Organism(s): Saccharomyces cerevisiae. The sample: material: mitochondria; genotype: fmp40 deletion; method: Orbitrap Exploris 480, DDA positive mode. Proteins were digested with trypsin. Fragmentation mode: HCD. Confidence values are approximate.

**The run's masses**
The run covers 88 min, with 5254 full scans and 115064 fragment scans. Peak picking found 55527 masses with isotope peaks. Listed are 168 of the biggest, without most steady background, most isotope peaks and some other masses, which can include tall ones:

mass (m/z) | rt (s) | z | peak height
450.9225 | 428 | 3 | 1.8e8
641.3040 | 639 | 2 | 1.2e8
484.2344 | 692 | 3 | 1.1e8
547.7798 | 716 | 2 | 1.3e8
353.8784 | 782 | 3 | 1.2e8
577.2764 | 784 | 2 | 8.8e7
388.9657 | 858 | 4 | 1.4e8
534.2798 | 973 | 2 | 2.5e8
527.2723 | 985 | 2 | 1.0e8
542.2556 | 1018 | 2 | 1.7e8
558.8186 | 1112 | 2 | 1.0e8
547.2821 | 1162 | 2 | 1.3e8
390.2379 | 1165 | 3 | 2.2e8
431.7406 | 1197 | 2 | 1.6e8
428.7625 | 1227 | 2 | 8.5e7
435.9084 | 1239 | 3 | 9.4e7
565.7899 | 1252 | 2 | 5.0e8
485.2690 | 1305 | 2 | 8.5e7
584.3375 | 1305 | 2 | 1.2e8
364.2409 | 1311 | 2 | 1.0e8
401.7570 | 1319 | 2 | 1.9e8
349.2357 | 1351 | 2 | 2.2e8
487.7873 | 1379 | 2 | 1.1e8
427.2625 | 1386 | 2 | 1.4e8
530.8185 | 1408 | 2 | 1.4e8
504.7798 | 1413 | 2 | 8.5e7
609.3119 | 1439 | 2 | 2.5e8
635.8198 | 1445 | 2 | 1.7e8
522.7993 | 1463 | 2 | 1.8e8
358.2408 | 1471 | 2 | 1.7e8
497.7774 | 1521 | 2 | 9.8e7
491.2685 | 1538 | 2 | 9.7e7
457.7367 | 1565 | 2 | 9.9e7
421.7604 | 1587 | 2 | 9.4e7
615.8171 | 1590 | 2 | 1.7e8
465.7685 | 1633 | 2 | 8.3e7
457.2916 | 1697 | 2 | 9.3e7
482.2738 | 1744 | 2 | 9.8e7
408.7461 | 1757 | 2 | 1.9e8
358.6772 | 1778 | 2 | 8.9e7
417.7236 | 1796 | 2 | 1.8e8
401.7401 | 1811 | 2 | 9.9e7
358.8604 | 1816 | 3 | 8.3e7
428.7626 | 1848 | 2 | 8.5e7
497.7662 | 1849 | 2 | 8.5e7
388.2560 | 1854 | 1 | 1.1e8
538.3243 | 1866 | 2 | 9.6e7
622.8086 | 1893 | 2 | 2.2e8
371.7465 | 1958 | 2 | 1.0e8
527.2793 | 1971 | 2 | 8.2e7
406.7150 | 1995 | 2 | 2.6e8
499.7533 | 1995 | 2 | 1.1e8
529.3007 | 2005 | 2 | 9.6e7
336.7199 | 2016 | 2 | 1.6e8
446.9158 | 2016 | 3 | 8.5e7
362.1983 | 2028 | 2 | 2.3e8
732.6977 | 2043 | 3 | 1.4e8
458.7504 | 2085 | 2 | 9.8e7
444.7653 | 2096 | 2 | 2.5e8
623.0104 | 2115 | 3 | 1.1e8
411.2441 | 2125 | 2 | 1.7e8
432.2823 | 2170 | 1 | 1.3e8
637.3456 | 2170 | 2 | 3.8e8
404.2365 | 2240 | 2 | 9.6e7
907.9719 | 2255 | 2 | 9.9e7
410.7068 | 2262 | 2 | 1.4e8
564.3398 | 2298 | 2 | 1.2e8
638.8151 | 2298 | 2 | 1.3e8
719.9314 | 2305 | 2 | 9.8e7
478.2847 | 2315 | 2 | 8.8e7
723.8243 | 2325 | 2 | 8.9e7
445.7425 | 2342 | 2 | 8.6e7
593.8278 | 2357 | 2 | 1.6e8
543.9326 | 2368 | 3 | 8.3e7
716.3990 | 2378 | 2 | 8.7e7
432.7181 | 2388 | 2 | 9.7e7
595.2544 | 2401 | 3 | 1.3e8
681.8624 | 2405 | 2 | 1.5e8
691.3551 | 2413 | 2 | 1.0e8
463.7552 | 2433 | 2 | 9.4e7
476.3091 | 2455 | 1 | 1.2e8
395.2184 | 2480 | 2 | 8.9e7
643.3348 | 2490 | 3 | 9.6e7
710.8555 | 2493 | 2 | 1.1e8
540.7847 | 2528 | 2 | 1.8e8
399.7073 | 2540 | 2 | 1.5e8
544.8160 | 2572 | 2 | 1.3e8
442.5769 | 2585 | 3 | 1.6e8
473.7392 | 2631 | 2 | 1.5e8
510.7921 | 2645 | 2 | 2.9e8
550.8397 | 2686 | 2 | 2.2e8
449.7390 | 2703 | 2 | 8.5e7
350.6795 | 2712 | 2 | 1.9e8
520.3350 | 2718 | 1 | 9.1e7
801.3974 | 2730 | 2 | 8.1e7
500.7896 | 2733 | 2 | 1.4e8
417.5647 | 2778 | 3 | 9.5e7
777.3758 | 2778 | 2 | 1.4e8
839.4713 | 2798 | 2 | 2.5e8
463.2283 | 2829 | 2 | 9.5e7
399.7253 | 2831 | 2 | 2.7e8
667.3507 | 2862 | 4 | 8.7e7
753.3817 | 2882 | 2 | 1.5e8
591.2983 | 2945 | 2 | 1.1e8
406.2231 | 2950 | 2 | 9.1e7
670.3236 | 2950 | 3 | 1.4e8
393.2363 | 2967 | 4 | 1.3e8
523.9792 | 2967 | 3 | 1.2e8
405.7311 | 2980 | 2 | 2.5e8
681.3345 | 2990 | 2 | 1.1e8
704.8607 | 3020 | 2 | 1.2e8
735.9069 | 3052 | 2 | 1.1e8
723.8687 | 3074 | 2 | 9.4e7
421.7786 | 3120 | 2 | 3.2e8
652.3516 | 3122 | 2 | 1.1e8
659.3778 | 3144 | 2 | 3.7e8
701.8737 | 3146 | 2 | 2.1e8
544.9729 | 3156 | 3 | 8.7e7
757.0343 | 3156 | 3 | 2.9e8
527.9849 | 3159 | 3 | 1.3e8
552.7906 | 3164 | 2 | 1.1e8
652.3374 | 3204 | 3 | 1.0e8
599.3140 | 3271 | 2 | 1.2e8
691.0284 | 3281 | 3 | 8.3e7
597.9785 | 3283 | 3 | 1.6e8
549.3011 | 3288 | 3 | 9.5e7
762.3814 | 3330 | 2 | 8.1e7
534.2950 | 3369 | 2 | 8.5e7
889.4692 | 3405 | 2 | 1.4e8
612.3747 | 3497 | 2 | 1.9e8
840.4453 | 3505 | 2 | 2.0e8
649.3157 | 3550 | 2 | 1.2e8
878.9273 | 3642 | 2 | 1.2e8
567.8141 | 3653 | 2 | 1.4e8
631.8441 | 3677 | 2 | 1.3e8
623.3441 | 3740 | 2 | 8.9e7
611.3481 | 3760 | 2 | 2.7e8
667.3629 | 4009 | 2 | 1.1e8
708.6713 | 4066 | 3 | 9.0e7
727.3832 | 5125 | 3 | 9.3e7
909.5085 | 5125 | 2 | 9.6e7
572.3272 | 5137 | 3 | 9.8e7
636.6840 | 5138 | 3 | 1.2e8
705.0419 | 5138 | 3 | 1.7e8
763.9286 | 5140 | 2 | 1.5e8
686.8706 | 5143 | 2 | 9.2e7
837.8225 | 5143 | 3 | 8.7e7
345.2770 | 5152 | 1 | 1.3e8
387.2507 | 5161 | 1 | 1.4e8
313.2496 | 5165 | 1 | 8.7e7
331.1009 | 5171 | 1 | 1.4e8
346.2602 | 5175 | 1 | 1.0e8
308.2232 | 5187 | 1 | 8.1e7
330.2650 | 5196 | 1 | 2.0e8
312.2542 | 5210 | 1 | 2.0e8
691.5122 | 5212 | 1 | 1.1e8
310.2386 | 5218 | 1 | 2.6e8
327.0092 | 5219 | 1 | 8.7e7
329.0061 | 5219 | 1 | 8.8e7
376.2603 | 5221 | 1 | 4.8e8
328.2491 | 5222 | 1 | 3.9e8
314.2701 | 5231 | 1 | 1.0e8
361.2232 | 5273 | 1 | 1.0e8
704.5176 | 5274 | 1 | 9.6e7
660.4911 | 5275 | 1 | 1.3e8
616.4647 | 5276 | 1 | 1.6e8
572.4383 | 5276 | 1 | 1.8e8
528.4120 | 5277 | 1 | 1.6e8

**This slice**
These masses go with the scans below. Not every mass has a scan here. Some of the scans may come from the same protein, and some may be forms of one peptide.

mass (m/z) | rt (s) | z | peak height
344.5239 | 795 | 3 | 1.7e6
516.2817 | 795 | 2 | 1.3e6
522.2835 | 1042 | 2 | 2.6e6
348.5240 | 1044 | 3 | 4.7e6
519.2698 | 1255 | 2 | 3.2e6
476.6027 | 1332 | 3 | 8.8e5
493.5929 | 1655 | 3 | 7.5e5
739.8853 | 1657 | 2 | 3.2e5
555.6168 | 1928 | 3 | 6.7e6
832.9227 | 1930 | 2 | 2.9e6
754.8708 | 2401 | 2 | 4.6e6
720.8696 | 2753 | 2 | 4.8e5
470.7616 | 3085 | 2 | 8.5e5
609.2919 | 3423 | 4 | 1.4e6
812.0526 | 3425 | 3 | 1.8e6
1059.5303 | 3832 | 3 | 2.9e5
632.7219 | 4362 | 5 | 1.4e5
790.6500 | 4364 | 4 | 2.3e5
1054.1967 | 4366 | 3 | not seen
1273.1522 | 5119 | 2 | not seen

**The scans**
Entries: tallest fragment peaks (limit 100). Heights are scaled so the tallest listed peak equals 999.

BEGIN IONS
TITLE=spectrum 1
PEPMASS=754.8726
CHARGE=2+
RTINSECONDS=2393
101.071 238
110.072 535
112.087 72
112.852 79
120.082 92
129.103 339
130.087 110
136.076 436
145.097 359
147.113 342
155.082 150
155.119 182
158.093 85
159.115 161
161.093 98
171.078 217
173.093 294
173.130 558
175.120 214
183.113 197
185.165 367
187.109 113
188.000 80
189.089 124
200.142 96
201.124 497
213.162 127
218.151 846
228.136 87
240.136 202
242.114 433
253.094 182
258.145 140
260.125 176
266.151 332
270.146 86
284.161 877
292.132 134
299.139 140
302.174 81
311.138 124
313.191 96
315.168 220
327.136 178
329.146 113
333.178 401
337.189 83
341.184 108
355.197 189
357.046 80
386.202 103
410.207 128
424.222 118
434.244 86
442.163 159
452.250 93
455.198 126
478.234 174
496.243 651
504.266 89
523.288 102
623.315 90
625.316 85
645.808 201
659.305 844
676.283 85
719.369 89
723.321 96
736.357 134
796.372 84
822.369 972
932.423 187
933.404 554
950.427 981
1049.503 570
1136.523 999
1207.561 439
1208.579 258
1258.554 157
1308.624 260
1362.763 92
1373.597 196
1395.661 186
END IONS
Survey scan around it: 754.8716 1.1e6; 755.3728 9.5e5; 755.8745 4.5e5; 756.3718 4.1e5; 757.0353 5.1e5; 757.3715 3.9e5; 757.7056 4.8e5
Potential peptides:
1. LSTASVQYYYDAK - near certain
Fragment assignments:
y9: 1136.523
y7: 950.427
y6: 822.369
b3-H2O: 284.161
y2: 218.151
y5: 659.305
y4: 496.243
y8: 1049.503
a2: 173.130
y7-NH3: 933.404
b2: 201.124
y10: 1207.561
immonium Y: 136.076
int. STA-H2O: 242.114
y3: 333.178
int. TA-CO: 145.097
y1: 147.113
y1-H2O: 129.103
int. TA: 173.093
y11: 1308.624
immonium Q: 101.071
y3-H2O: 315.168
int. ST-H2O: 171.078
int. ASV-H2O: 240.136
y11-H2O++: 645.808
b2-H2O: 183.113
b4-H2O: 355.197
y7-H2O: 932.423
y12: 1395.661
int. YY: 327.136
int. STA: 260.125
y4-H2O: 478.234
int. SV-CO: 159.115
int. YYD: 442.163
int. TA-H2O: 155.082
int. ASV: 258.145
int. YY-CO: 299.139
int. QY: 292.132
int. ST: 189.089
int. SV: 187.109
y1-NH3: 130.087
int. ASVQ: 386.202
int. ST-CO: 161.093
y2-H2O: 200.142
int. VQ: 228.136
b3: 302.174

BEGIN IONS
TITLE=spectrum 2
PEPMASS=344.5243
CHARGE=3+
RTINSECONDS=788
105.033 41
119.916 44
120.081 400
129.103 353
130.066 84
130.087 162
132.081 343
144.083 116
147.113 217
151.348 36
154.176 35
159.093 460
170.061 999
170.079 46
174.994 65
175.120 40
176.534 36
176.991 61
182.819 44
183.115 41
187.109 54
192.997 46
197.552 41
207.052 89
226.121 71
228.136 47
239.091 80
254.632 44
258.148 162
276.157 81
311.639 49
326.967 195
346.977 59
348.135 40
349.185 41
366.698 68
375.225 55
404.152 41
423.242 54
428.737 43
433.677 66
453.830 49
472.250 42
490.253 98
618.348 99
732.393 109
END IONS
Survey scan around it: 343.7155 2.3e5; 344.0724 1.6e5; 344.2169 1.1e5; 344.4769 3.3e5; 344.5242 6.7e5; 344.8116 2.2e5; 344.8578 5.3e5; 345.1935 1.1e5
Potential peptides:
1. WLNKDVEK - near certain
Fragment assignments:
immonium W: 159.093
y1-H2O: 129.103
y1: 147.113
y1-NH3: 130.087
y2-H2O: 258.148
y6: 732.393
y5: 618.348
y4: 490.253
y2: 276.157
y6++: 366.698
y3: 375.225
y7++: 423.242

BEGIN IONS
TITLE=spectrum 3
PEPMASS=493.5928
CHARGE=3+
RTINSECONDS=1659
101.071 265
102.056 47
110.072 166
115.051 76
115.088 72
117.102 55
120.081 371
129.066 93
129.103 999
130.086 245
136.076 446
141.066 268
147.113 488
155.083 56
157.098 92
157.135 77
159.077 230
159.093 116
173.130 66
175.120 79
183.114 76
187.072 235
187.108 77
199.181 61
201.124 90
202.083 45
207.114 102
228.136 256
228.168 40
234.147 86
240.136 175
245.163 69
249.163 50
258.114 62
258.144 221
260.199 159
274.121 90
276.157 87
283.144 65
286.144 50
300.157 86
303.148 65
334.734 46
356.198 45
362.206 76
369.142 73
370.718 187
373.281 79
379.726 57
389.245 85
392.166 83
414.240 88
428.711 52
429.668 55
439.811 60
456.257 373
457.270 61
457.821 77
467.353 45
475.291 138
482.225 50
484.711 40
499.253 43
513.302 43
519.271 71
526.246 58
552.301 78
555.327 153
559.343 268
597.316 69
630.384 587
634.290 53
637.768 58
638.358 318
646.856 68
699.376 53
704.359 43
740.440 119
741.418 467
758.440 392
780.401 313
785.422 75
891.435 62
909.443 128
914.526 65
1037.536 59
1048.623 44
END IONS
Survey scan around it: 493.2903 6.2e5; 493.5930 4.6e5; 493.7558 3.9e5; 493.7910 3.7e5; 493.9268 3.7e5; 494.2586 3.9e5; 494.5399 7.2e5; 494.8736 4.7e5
Potential peptides:
1. ADVGVKEPMYIEK - near certain
Fragment assignments:
y1-H2O: 129.103
y1: 147.113
immonium Y: 136.076
y6: 780.401
y1-NH3: 130.086
b2: 187.072
a2: 159.077
a3: 258.144
y7: 909.443
int. GVKE: 414.240
y2: 276.157
y3: 389.245
int. PMY: 392.166
y4: 552.301
y8++: 519.271
y10++: 597.316
y11++: 646.856
y7-H2O: 891.435
y8: 1037.536
int. PMYIE: 634.290
b7: 699.376
b3: 286.144
immonium E: 102.056
y12++: 704.359
Further peaks fit a co-eluting peptide: GGSFYLQSK (2+, m/z 493.75): b2 115.051, b3 202.083, y2 234.147, y3 362.206, y4 475.291, y5 638.358, y6 785.422

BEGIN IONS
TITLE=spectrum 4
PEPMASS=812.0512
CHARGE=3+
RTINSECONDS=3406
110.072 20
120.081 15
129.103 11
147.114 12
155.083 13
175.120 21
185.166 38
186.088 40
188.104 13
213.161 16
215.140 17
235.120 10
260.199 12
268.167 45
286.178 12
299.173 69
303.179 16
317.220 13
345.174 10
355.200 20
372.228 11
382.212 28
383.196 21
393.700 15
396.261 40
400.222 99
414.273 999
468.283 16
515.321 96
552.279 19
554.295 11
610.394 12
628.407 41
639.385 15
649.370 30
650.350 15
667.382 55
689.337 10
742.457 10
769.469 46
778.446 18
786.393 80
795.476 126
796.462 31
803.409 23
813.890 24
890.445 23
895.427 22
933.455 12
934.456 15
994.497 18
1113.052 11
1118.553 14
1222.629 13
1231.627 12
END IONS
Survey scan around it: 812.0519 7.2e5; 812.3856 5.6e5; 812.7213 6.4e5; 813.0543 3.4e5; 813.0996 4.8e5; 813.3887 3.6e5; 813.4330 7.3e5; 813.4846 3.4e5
Potential peptides:
1. NTM(ox)GLIHNLEM(ox)NTFPHFTER - very likely
Fragment assignments:
y6: 786.393
y1: 175.120
immonium H: 110.072
y4: 552.279
y6++: 393.700
immonium F: 120.081
a2: 188.104
y7: 933.455
y5: 689.337
y5++: 345.174

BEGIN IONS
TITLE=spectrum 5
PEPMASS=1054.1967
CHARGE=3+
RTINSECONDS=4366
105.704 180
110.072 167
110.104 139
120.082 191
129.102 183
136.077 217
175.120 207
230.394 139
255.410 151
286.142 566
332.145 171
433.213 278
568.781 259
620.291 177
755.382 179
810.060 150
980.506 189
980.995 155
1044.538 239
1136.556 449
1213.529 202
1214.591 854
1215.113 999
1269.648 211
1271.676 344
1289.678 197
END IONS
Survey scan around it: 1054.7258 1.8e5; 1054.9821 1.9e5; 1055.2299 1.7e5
Potential peptides:
1. DVAFWLPEDKPDIHQVHENDLMEIIR isolated at M+1 - long shot
2. DVAFWLPEDKPDIHQ(deam)VHENDLMEIIR - long shot
3. DVAFWLPEDKPDIHQVHEN(deam)DLMEIIR - long shot
Either deamidation, or the instrument picked a heavier isotope.
Fragment assignments, assuming the first:
y20++: 1214.591
b3: 286.142
b4: 433.213
y10: 1269.648
y1: 175.120
immonium F: 120.082
b13-NH3++: 755.382
immonium H: 110.072

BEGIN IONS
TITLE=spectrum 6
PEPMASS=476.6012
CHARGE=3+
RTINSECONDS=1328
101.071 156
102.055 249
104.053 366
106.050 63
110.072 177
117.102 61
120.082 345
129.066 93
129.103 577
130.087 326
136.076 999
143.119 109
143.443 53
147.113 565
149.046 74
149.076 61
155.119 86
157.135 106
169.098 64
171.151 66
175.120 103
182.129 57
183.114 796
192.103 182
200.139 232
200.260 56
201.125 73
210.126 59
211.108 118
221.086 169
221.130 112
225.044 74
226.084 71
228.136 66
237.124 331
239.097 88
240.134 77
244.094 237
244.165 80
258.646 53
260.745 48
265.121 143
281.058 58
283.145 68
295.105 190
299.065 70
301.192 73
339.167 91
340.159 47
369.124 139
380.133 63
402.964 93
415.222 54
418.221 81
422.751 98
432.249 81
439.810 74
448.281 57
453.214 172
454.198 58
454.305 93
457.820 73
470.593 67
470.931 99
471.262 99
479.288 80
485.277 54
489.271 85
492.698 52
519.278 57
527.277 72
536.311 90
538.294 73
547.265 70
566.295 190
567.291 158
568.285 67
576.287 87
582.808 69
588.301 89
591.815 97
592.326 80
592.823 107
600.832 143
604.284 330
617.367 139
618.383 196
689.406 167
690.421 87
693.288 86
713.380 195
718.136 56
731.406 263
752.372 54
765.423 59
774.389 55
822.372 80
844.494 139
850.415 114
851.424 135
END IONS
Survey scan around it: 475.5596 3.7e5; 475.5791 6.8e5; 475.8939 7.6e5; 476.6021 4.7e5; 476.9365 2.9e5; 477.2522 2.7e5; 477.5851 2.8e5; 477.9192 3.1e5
Potential peptides:
1. QVENLLNKENVK - near certain
Fragment assignments:
y1-H2O: 129.103
y1: 147.113
y1-NH3: 130.087
y6: 731.406
immonium E: 102.055
a2: 200.139
b5-H2O: 566.295
b4-H2O: 453.214
b5-NH3: 567.291
a1: 101.071
y10++: 600.832
y7: 844.494
y5: 617.367
b2-NH3: 211.108
y10-NH3++ isotope: 592.823
y4-H2O: 471.262
parent-NH3+++: 470.931
y7++: 422.751
b10++: 591.815
b3-H2O: 339.167
y9++: 536.311
y4: 489.271
y10-NH3++: 592.326
y8++: 479.288
b10-H2O++: 582.808
parent-H2O+++: 470.593
b2: 228.136
b2-H2O: 210.126
b4-NH3: 454.198
int. LNKE: 485.277
b3-NH3: 340.159

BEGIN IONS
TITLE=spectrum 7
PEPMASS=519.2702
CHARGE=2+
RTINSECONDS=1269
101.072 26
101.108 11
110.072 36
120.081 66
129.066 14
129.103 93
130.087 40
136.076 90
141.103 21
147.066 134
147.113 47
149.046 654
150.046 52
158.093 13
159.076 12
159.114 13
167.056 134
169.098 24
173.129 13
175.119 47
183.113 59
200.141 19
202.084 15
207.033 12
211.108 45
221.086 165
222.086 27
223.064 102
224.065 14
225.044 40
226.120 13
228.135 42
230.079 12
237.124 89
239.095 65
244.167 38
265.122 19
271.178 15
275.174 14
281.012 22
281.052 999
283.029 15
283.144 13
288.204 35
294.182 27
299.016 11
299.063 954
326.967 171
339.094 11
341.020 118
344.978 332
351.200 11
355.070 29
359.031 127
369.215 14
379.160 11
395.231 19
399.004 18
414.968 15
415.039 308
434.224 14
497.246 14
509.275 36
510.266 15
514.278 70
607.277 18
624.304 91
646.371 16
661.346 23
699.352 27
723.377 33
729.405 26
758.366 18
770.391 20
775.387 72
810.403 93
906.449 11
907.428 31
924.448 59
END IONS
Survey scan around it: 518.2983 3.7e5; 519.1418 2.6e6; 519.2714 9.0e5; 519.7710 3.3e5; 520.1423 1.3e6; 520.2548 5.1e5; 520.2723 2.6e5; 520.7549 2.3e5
Potential peptides:
1. LNSVDNTFK - very likely
Fragment assignments:
y7: 810.403
y1-H2O: 129.103
y5: 624.304
immonium F: 120.081
y8: 924.448
y1: 147.113
b2-NH3: 211.108
b2: 228.135
y1-NH3: 130.087
y4: 509.275
y6: 723.377
y8-NH3: 907.428
y2: 294.182
a2: 200.141
y3: 395.231
y5-NH3: 607.277
parent-H2O++: 510.266
immonium K: 101.108

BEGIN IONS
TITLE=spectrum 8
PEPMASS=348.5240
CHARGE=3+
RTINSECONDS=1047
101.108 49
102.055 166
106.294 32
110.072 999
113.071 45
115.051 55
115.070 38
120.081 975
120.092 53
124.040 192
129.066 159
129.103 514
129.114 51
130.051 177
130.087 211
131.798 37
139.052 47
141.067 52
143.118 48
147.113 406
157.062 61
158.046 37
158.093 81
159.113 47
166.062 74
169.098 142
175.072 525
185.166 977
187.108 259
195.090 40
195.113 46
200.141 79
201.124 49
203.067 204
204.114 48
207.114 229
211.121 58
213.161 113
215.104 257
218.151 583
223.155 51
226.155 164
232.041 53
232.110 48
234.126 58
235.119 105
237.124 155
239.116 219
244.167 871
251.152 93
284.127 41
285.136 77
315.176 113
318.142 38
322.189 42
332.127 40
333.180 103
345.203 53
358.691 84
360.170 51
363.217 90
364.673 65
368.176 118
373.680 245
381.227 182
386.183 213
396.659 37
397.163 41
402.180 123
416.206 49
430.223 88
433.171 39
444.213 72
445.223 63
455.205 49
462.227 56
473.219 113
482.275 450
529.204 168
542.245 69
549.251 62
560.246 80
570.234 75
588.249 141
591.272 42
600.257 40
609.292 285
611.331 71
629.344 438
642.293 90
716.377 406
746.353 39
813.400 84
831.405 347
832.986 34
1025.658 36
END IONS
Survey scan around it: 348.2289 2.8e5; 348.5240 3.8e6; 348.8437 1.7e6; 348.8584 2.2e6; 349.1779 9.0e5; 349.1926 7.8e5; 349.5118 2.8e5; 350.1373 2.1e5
Potential peptides:
1. LVDSFTHPK - near certain
Fragment assignments:
immonium H: 110.072
a2: 185.166
immonium F: 120.081
y2: 244.167
int. DS-CO: 175.072
y1-H2O: 129.103
y4: 482.275
y5: 629.344
y1: 147.113
y6: 716.377
y7: 831.405
int. VD-CO: 187.108
int. VD: 215.104
int. TH: 239.116
int. FTH: 386.183
y1-NH3: 130.087
int. DS: 203.067
y3: 381.227
y2-H2O: 226.155
int. FTH-H2O: 368.176
y5++: 315.176
b2: 213.161
int. SFTH: 473.219
int. HP: 235.119
y3-H2O: 363.217
y6++: 358.691
y7-H2O: 813.400
y5-H2O: 611.331
int. TH-CO: 211.121
y7++: 416.206
immonium K: 101.108

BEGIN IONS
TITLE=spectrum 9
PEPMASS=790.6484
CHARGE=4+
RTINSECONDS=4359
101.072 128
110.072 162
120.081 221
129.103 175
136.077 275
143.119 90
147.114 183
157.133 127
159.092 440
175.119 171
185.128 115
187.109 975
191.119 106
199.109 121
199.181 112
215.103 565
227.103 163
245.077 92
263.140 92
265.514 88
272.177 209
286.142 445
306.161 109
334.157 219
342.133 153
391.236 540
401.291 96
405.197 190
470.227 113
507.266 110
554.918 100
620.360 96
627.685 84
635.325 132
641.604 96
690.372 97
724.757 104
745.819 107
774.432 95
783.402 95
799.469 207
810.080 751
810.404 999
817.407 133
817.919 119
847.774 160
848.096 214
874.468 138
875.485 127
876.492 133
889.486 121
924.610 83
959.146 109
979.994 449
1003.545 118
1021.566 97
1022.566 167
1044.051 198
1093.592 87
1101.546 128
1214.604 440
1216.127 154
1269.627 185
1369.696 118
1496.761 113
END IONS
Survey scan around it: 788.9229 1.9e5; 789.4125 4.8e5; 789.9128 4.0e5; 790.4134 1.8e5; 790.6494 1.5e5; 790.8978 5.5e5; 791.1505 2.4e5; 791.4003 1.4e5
Potential peptides:
1. DVAFWLPEDKPDIHQVHENDLMEIIR - near certain
Fragment assignments:
a2: 187.109
y20+++: 810.080
b2: 215.103
y16++: 979.994
b3: 286.142
immonium W: 159.092
y20++: 1214.604
immonium F: 120.081
int. FW: 334.157
y17++: 1044.051
int. AFW: 405.197
y10: 1269.627
y1: 175.119
int. PE: 227.103
immonium H: 110.072
y21+++: 847.774
int. PED: 342.133
y13++: 817.407
y10++: 635.325
immonium Q: 101.072
y18++: 1101.546
int. PE-CO: 199.109
y7: 889.486
y8: 1003.545
int. PEDK: 470.227
y12: 1496.761
int. FW-CO: 306.161
y3: 401.291
int. ED: 245.077

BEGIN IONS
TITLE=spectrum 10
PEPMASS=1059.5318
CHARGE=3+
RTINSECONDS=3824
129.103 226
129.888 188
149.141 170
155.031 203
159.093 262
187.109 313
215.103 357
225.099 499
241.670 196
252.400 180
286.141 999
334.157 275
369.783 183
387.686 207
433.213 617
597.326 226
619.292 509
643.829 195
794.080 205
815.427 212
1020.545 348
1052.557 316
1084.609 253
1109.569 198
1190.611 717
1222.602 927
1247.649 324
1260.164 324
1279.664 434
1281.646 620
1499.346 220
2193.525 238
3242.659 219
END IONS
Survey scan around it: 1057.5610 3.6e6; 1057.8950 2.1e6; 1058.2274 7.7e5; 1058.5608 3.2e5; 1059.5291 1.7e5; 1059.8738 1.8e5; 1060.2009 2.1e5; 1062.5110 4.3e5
Potential peptides:
1. DVAFWLPEDKPDIHQVHENDLM(ox)EIIR isolated at M+1 - toss-up
Fragment assignments:
b3: 286.141
y20++: 1222.602
y20-CH4SO++: 1190.611
b11-NH3: 1281.646
b4: 433.213
b5: 619.292
b2: 215.103
a2: 187.109
immonium W: 159.093
y18++: 1109.569

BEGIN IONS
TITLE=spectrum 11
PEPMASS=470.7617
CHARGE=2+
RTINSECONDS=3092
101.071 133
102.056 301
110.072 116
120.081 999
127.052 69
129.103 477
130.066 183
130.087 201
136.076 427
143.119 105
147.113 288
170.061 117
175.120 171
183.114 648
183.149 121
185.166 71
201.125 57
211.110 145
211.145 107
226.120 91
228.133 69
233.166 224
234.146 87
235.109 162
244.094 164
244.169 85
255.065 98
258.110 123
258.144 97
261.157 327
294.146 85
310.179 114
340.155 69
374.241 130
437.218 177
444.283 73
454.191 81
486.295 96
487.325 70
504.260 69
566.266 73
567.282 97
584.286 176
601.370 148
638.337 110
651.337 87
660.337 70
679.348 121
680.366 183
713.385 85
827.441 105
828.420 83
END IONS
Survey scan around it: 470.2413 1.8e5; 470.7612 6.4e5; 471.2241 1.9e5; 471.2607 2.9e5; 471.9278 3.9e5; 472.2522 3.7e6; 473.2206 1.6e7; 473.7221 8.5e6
Potential peptides:
1. (pyro)-QVENLLNK - near certain
Fragment assignments:
a2: 183.114
y1-H2O: 129.103
y2: 261.157
immonium E: 102.056
y1: 147.113
y1-NH3: 130.087
b6: 680.366
y5: 601.370
b2: 211.110
immonium Q: 101.071
y3: 374.241
b5: 567.282
y6-NH3: 713.385
y4++: 244.169
b4: 454.191
y4: 487.325
b3: 340.155

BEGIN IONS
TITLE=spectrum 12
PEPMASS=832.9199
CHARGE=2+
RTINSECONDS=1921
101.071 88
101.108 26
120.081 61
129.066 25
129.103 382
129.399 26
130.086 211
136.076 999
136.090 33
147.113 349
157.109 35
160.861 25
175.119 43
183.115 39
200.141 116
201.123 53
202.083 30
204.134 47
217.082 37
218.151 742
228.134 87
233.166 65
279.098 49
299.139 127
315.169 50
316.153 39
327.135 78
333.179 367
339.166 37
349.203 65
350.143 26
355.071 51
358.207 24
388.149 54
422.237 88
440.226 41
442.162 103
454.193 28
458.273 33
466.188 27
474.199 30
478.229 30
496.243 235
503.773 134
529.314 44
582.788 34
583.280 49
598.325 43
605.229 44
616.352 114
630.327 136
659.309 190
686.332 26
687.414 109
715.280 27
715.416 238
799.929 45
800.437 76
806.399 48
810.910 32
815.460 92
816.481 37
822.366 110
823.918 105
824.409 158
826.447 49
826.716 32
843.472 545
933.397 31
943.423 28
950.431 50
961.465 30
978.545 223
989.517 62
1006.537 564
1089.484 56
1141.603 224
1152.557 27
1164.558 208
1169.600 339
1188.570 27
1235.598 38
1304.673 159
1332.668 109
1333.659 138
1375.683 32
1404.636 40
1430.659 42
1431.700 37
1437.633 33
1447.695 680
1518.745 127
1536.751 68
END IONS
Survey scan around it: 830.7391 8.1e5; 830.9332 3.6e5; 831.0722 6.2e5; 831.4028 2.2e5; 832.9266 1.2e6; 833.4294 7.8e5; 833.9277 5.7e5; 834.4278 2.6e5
Relative to scan 1, this peptide measures about 156.09 Da heavier. Shared peaks include that scan's y1, y2, y3, y4, y5, y6 and y7. Moved by the same mass: scan 1's b3 to 458.273 (b4 here).
Potential peptides:
1. RLSTASVQYYYDAK - near certain
Fragment assignments:
immonium Y: 136.076
y2: 218.151
b12: 1447.695
b9: 1006.537
b8: 843.472
y1-H2O: 129.103
y3: 333.179
y1: 147.113
b10: 1169.600
b7: 715.416
y4: 496.243
a10: 1141.603
a9: 978.545
y1-NH3: 130.086
y5: 659.309
a11: 1304.673
parent-NH3++: 824.409
b9++: 503.773
b13: 1518.745
int. YY-CO: 299.139
y2-H2O: 200.141
b6: 616.352
y6: 822.366
b11: 1332.668
a7: 687.414
parent-H2O++: 823.918
int. YYD: 442.162
b8++: 422.237
immonium Q: 101.071
int. VQ: 228.134
int. YY: 327.135
b7-H2O++: 349.203
b9-NH3: 989.517
y2-NH3: 201.123
y7: 950.431
y3-H2O: 315.169
b8-NH3: 826.447
int. YD: 279.098
b5: 529.314
int. YYYD: 605.229
b6-H2O: 598.325
b12-NH3: 1430.659
y3-NH3: 316.153
b4: 458.273
y7-NH3: 933.397
y4-H2O: 478.229
immonium K: 101.108
b7++: 358.207

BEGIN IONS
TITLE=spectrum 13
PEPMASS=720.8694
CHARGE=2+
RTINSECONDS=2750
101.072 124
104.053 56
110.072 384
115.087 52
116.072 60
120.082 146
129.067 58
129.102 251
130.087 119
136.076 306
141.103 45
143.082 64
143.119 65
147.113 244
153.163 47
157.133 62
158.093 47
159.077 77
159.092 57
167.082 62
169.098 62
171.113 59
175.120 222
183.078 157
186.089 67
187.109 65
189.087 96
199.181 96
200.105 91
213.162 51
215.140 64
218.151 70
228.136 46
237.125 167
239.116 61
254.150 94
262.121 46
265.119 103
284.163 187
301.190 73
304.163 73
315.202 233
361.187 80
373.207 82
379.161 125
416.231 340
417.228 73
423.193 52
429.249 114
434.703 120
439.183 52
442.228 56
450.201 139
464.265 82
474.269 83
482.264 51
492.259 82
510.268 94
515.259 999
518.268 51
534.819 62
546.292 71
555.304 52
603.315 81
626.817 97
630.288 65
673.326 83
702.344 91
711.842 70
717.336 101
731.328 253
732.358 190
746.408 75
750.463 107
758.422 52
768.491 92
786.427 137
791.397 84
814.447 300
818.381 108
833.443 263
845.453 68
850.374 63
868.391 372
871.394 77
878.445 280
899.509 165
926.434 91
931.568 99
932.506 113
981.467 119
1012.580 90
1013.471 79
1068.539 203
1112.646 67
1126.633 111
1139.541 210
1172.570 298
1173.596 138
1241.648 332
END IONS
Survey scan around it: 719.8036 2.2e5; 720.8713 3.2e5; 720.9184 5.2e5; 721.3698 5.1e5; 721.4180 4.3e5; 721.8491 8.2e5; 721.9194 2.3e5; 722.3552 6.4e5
Potential peptides:
1. STIASLHTDPNER - very likely
Fragment assignments:
y4: 515.259
immonium H: 110.072
y7: 868.391
y6: 731.328
y1: 175.120
y10: 1139.541
b3-H2O: 284.163
y7++: 434.703
y8: 981.467
y11++: 626.817
b2: 189.087
b4: 373.207
y2: 304.163
parent-H2O++: 711.842
y5: 630.288
y7-H2O: 850.374
b5-H2O: 442.228
b6-H2O: 555.304
y1-NH3: 158.093

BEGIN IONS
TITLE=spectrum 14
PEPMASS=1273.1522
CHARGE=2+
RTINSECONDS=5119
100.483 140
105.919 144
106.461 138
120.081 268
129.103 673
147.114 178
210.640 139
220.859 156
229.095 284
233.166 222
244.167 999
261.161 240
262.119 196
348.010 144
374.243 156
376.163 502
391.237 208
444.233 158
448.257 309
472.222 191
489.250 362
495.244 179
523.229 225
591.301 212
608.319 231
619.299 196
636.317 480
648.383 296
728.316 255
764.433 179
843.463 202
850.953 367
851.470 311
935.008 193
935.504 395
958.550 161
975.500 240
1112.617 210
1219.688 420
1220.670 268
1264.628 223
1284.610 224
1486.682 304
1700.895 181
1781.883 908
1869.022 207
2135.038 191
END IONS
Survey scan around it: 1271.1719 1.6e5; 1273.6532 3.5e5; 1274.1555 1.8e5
Potential peptides:
1. IFNNFKPVVTTMENFDSLGFPK - near certain
Fragment assignments:
y2: 244.167
y16: 1781.883
y1-H2O: 129.103
int. FNN: 376.163
b5: 636.317
b4: 489.250
y4: 448.257
y13: 1486.682
y6: 648.383
int. NN: 229.095
immonium F: 120.081
b2: 261.161
a5: 608.319
int. FNNF: 523.229
y11: 1284.610
parent-NH3++: 1264.628
a2: 233.166
y3: 391.237
b7-H2O: 843.463
int. FN: 262.119
b5-NH3: 619.299
b4-NH3: 472.222
y1: 147.114

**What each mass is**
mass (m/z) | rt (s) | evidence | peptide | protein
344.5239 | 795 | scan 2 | WLNKDVEK | MIC26
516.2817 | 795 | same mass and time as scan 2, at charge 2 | WLNKDVEK | MIC26
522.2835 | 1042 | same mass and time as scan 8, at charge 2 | LVDSFTHPK | MSF1
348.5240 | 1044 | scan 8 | LVDSFTHPK | MSF1
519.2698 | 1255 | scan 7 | LNSVDNTFK | MSF1
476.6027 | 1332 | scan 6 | QVENLLNKENVK | MSF1
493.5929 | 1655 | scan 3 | ADVGVKEPMYIEK | MSF1
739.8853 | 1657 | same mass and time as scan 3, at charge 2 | ADVGVKEPMYIEK | MSF1
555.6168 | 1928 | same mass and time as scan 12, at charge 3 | RLSTASVQYYYDAK | MIC26
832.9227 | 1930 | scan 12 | RLSTASVQYYYDAK | MIC26
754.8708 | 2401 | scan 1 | LSTASVQYYYDAK | MIC26
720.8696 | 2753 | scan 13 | STIASLHTDPNER | MIC26
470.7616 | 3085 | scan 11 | (pyro)-QVENLLNK | MSF1
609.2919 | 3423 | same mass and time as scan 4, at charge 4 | NTM(ox)GLIHNLEM(ox)NTFPHFTER | MIC26
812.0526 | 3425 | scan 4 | NTM(ox)GLIHNLEM(ox)NTFPHFTER | MIC26
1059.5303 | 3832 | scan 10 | DVAFWLPEDKPDIHQVHENDLM(ox)EIIR isolated at M+1 (uncertain) | MSF1, if the peptide is right
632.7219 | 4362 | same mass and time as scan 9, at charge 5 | DVAFWLPEDKPDIHQVHENDLMEIIR | MSF1
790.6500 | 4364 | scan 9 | DVAFWLPEDKPDIHQVHENDLMEIIR | MSF1
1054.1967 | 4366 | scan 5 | DVAFWLPEDKPDIHQVHENDLMEIIR isolated at M+1 (only a guess) | MSF1, if the peptide is right
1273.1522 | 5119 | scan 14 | IFNNFKPVVTTMENFDSLGFPK | MSF1

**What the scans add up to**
- Scans 1, 2, 4, 12 and 13: 5 peptides of MICOS subunit MIC26 (MIC26, P50087). These scans cover residues 107-119, 168-187, 197-210 and 212-219 of its 233 residues.
- Scans 3, 6, 7, 8, 9, 11 and 14: 7 peptides of Phenylalanine--tRNA ligase, mitochondrial (MSF1, P08425). These scans cover residues 72-102, 181-193, 200-211, 380-405 and 417-425 of its 469 residues. Scans 5 and 10 may belong here too.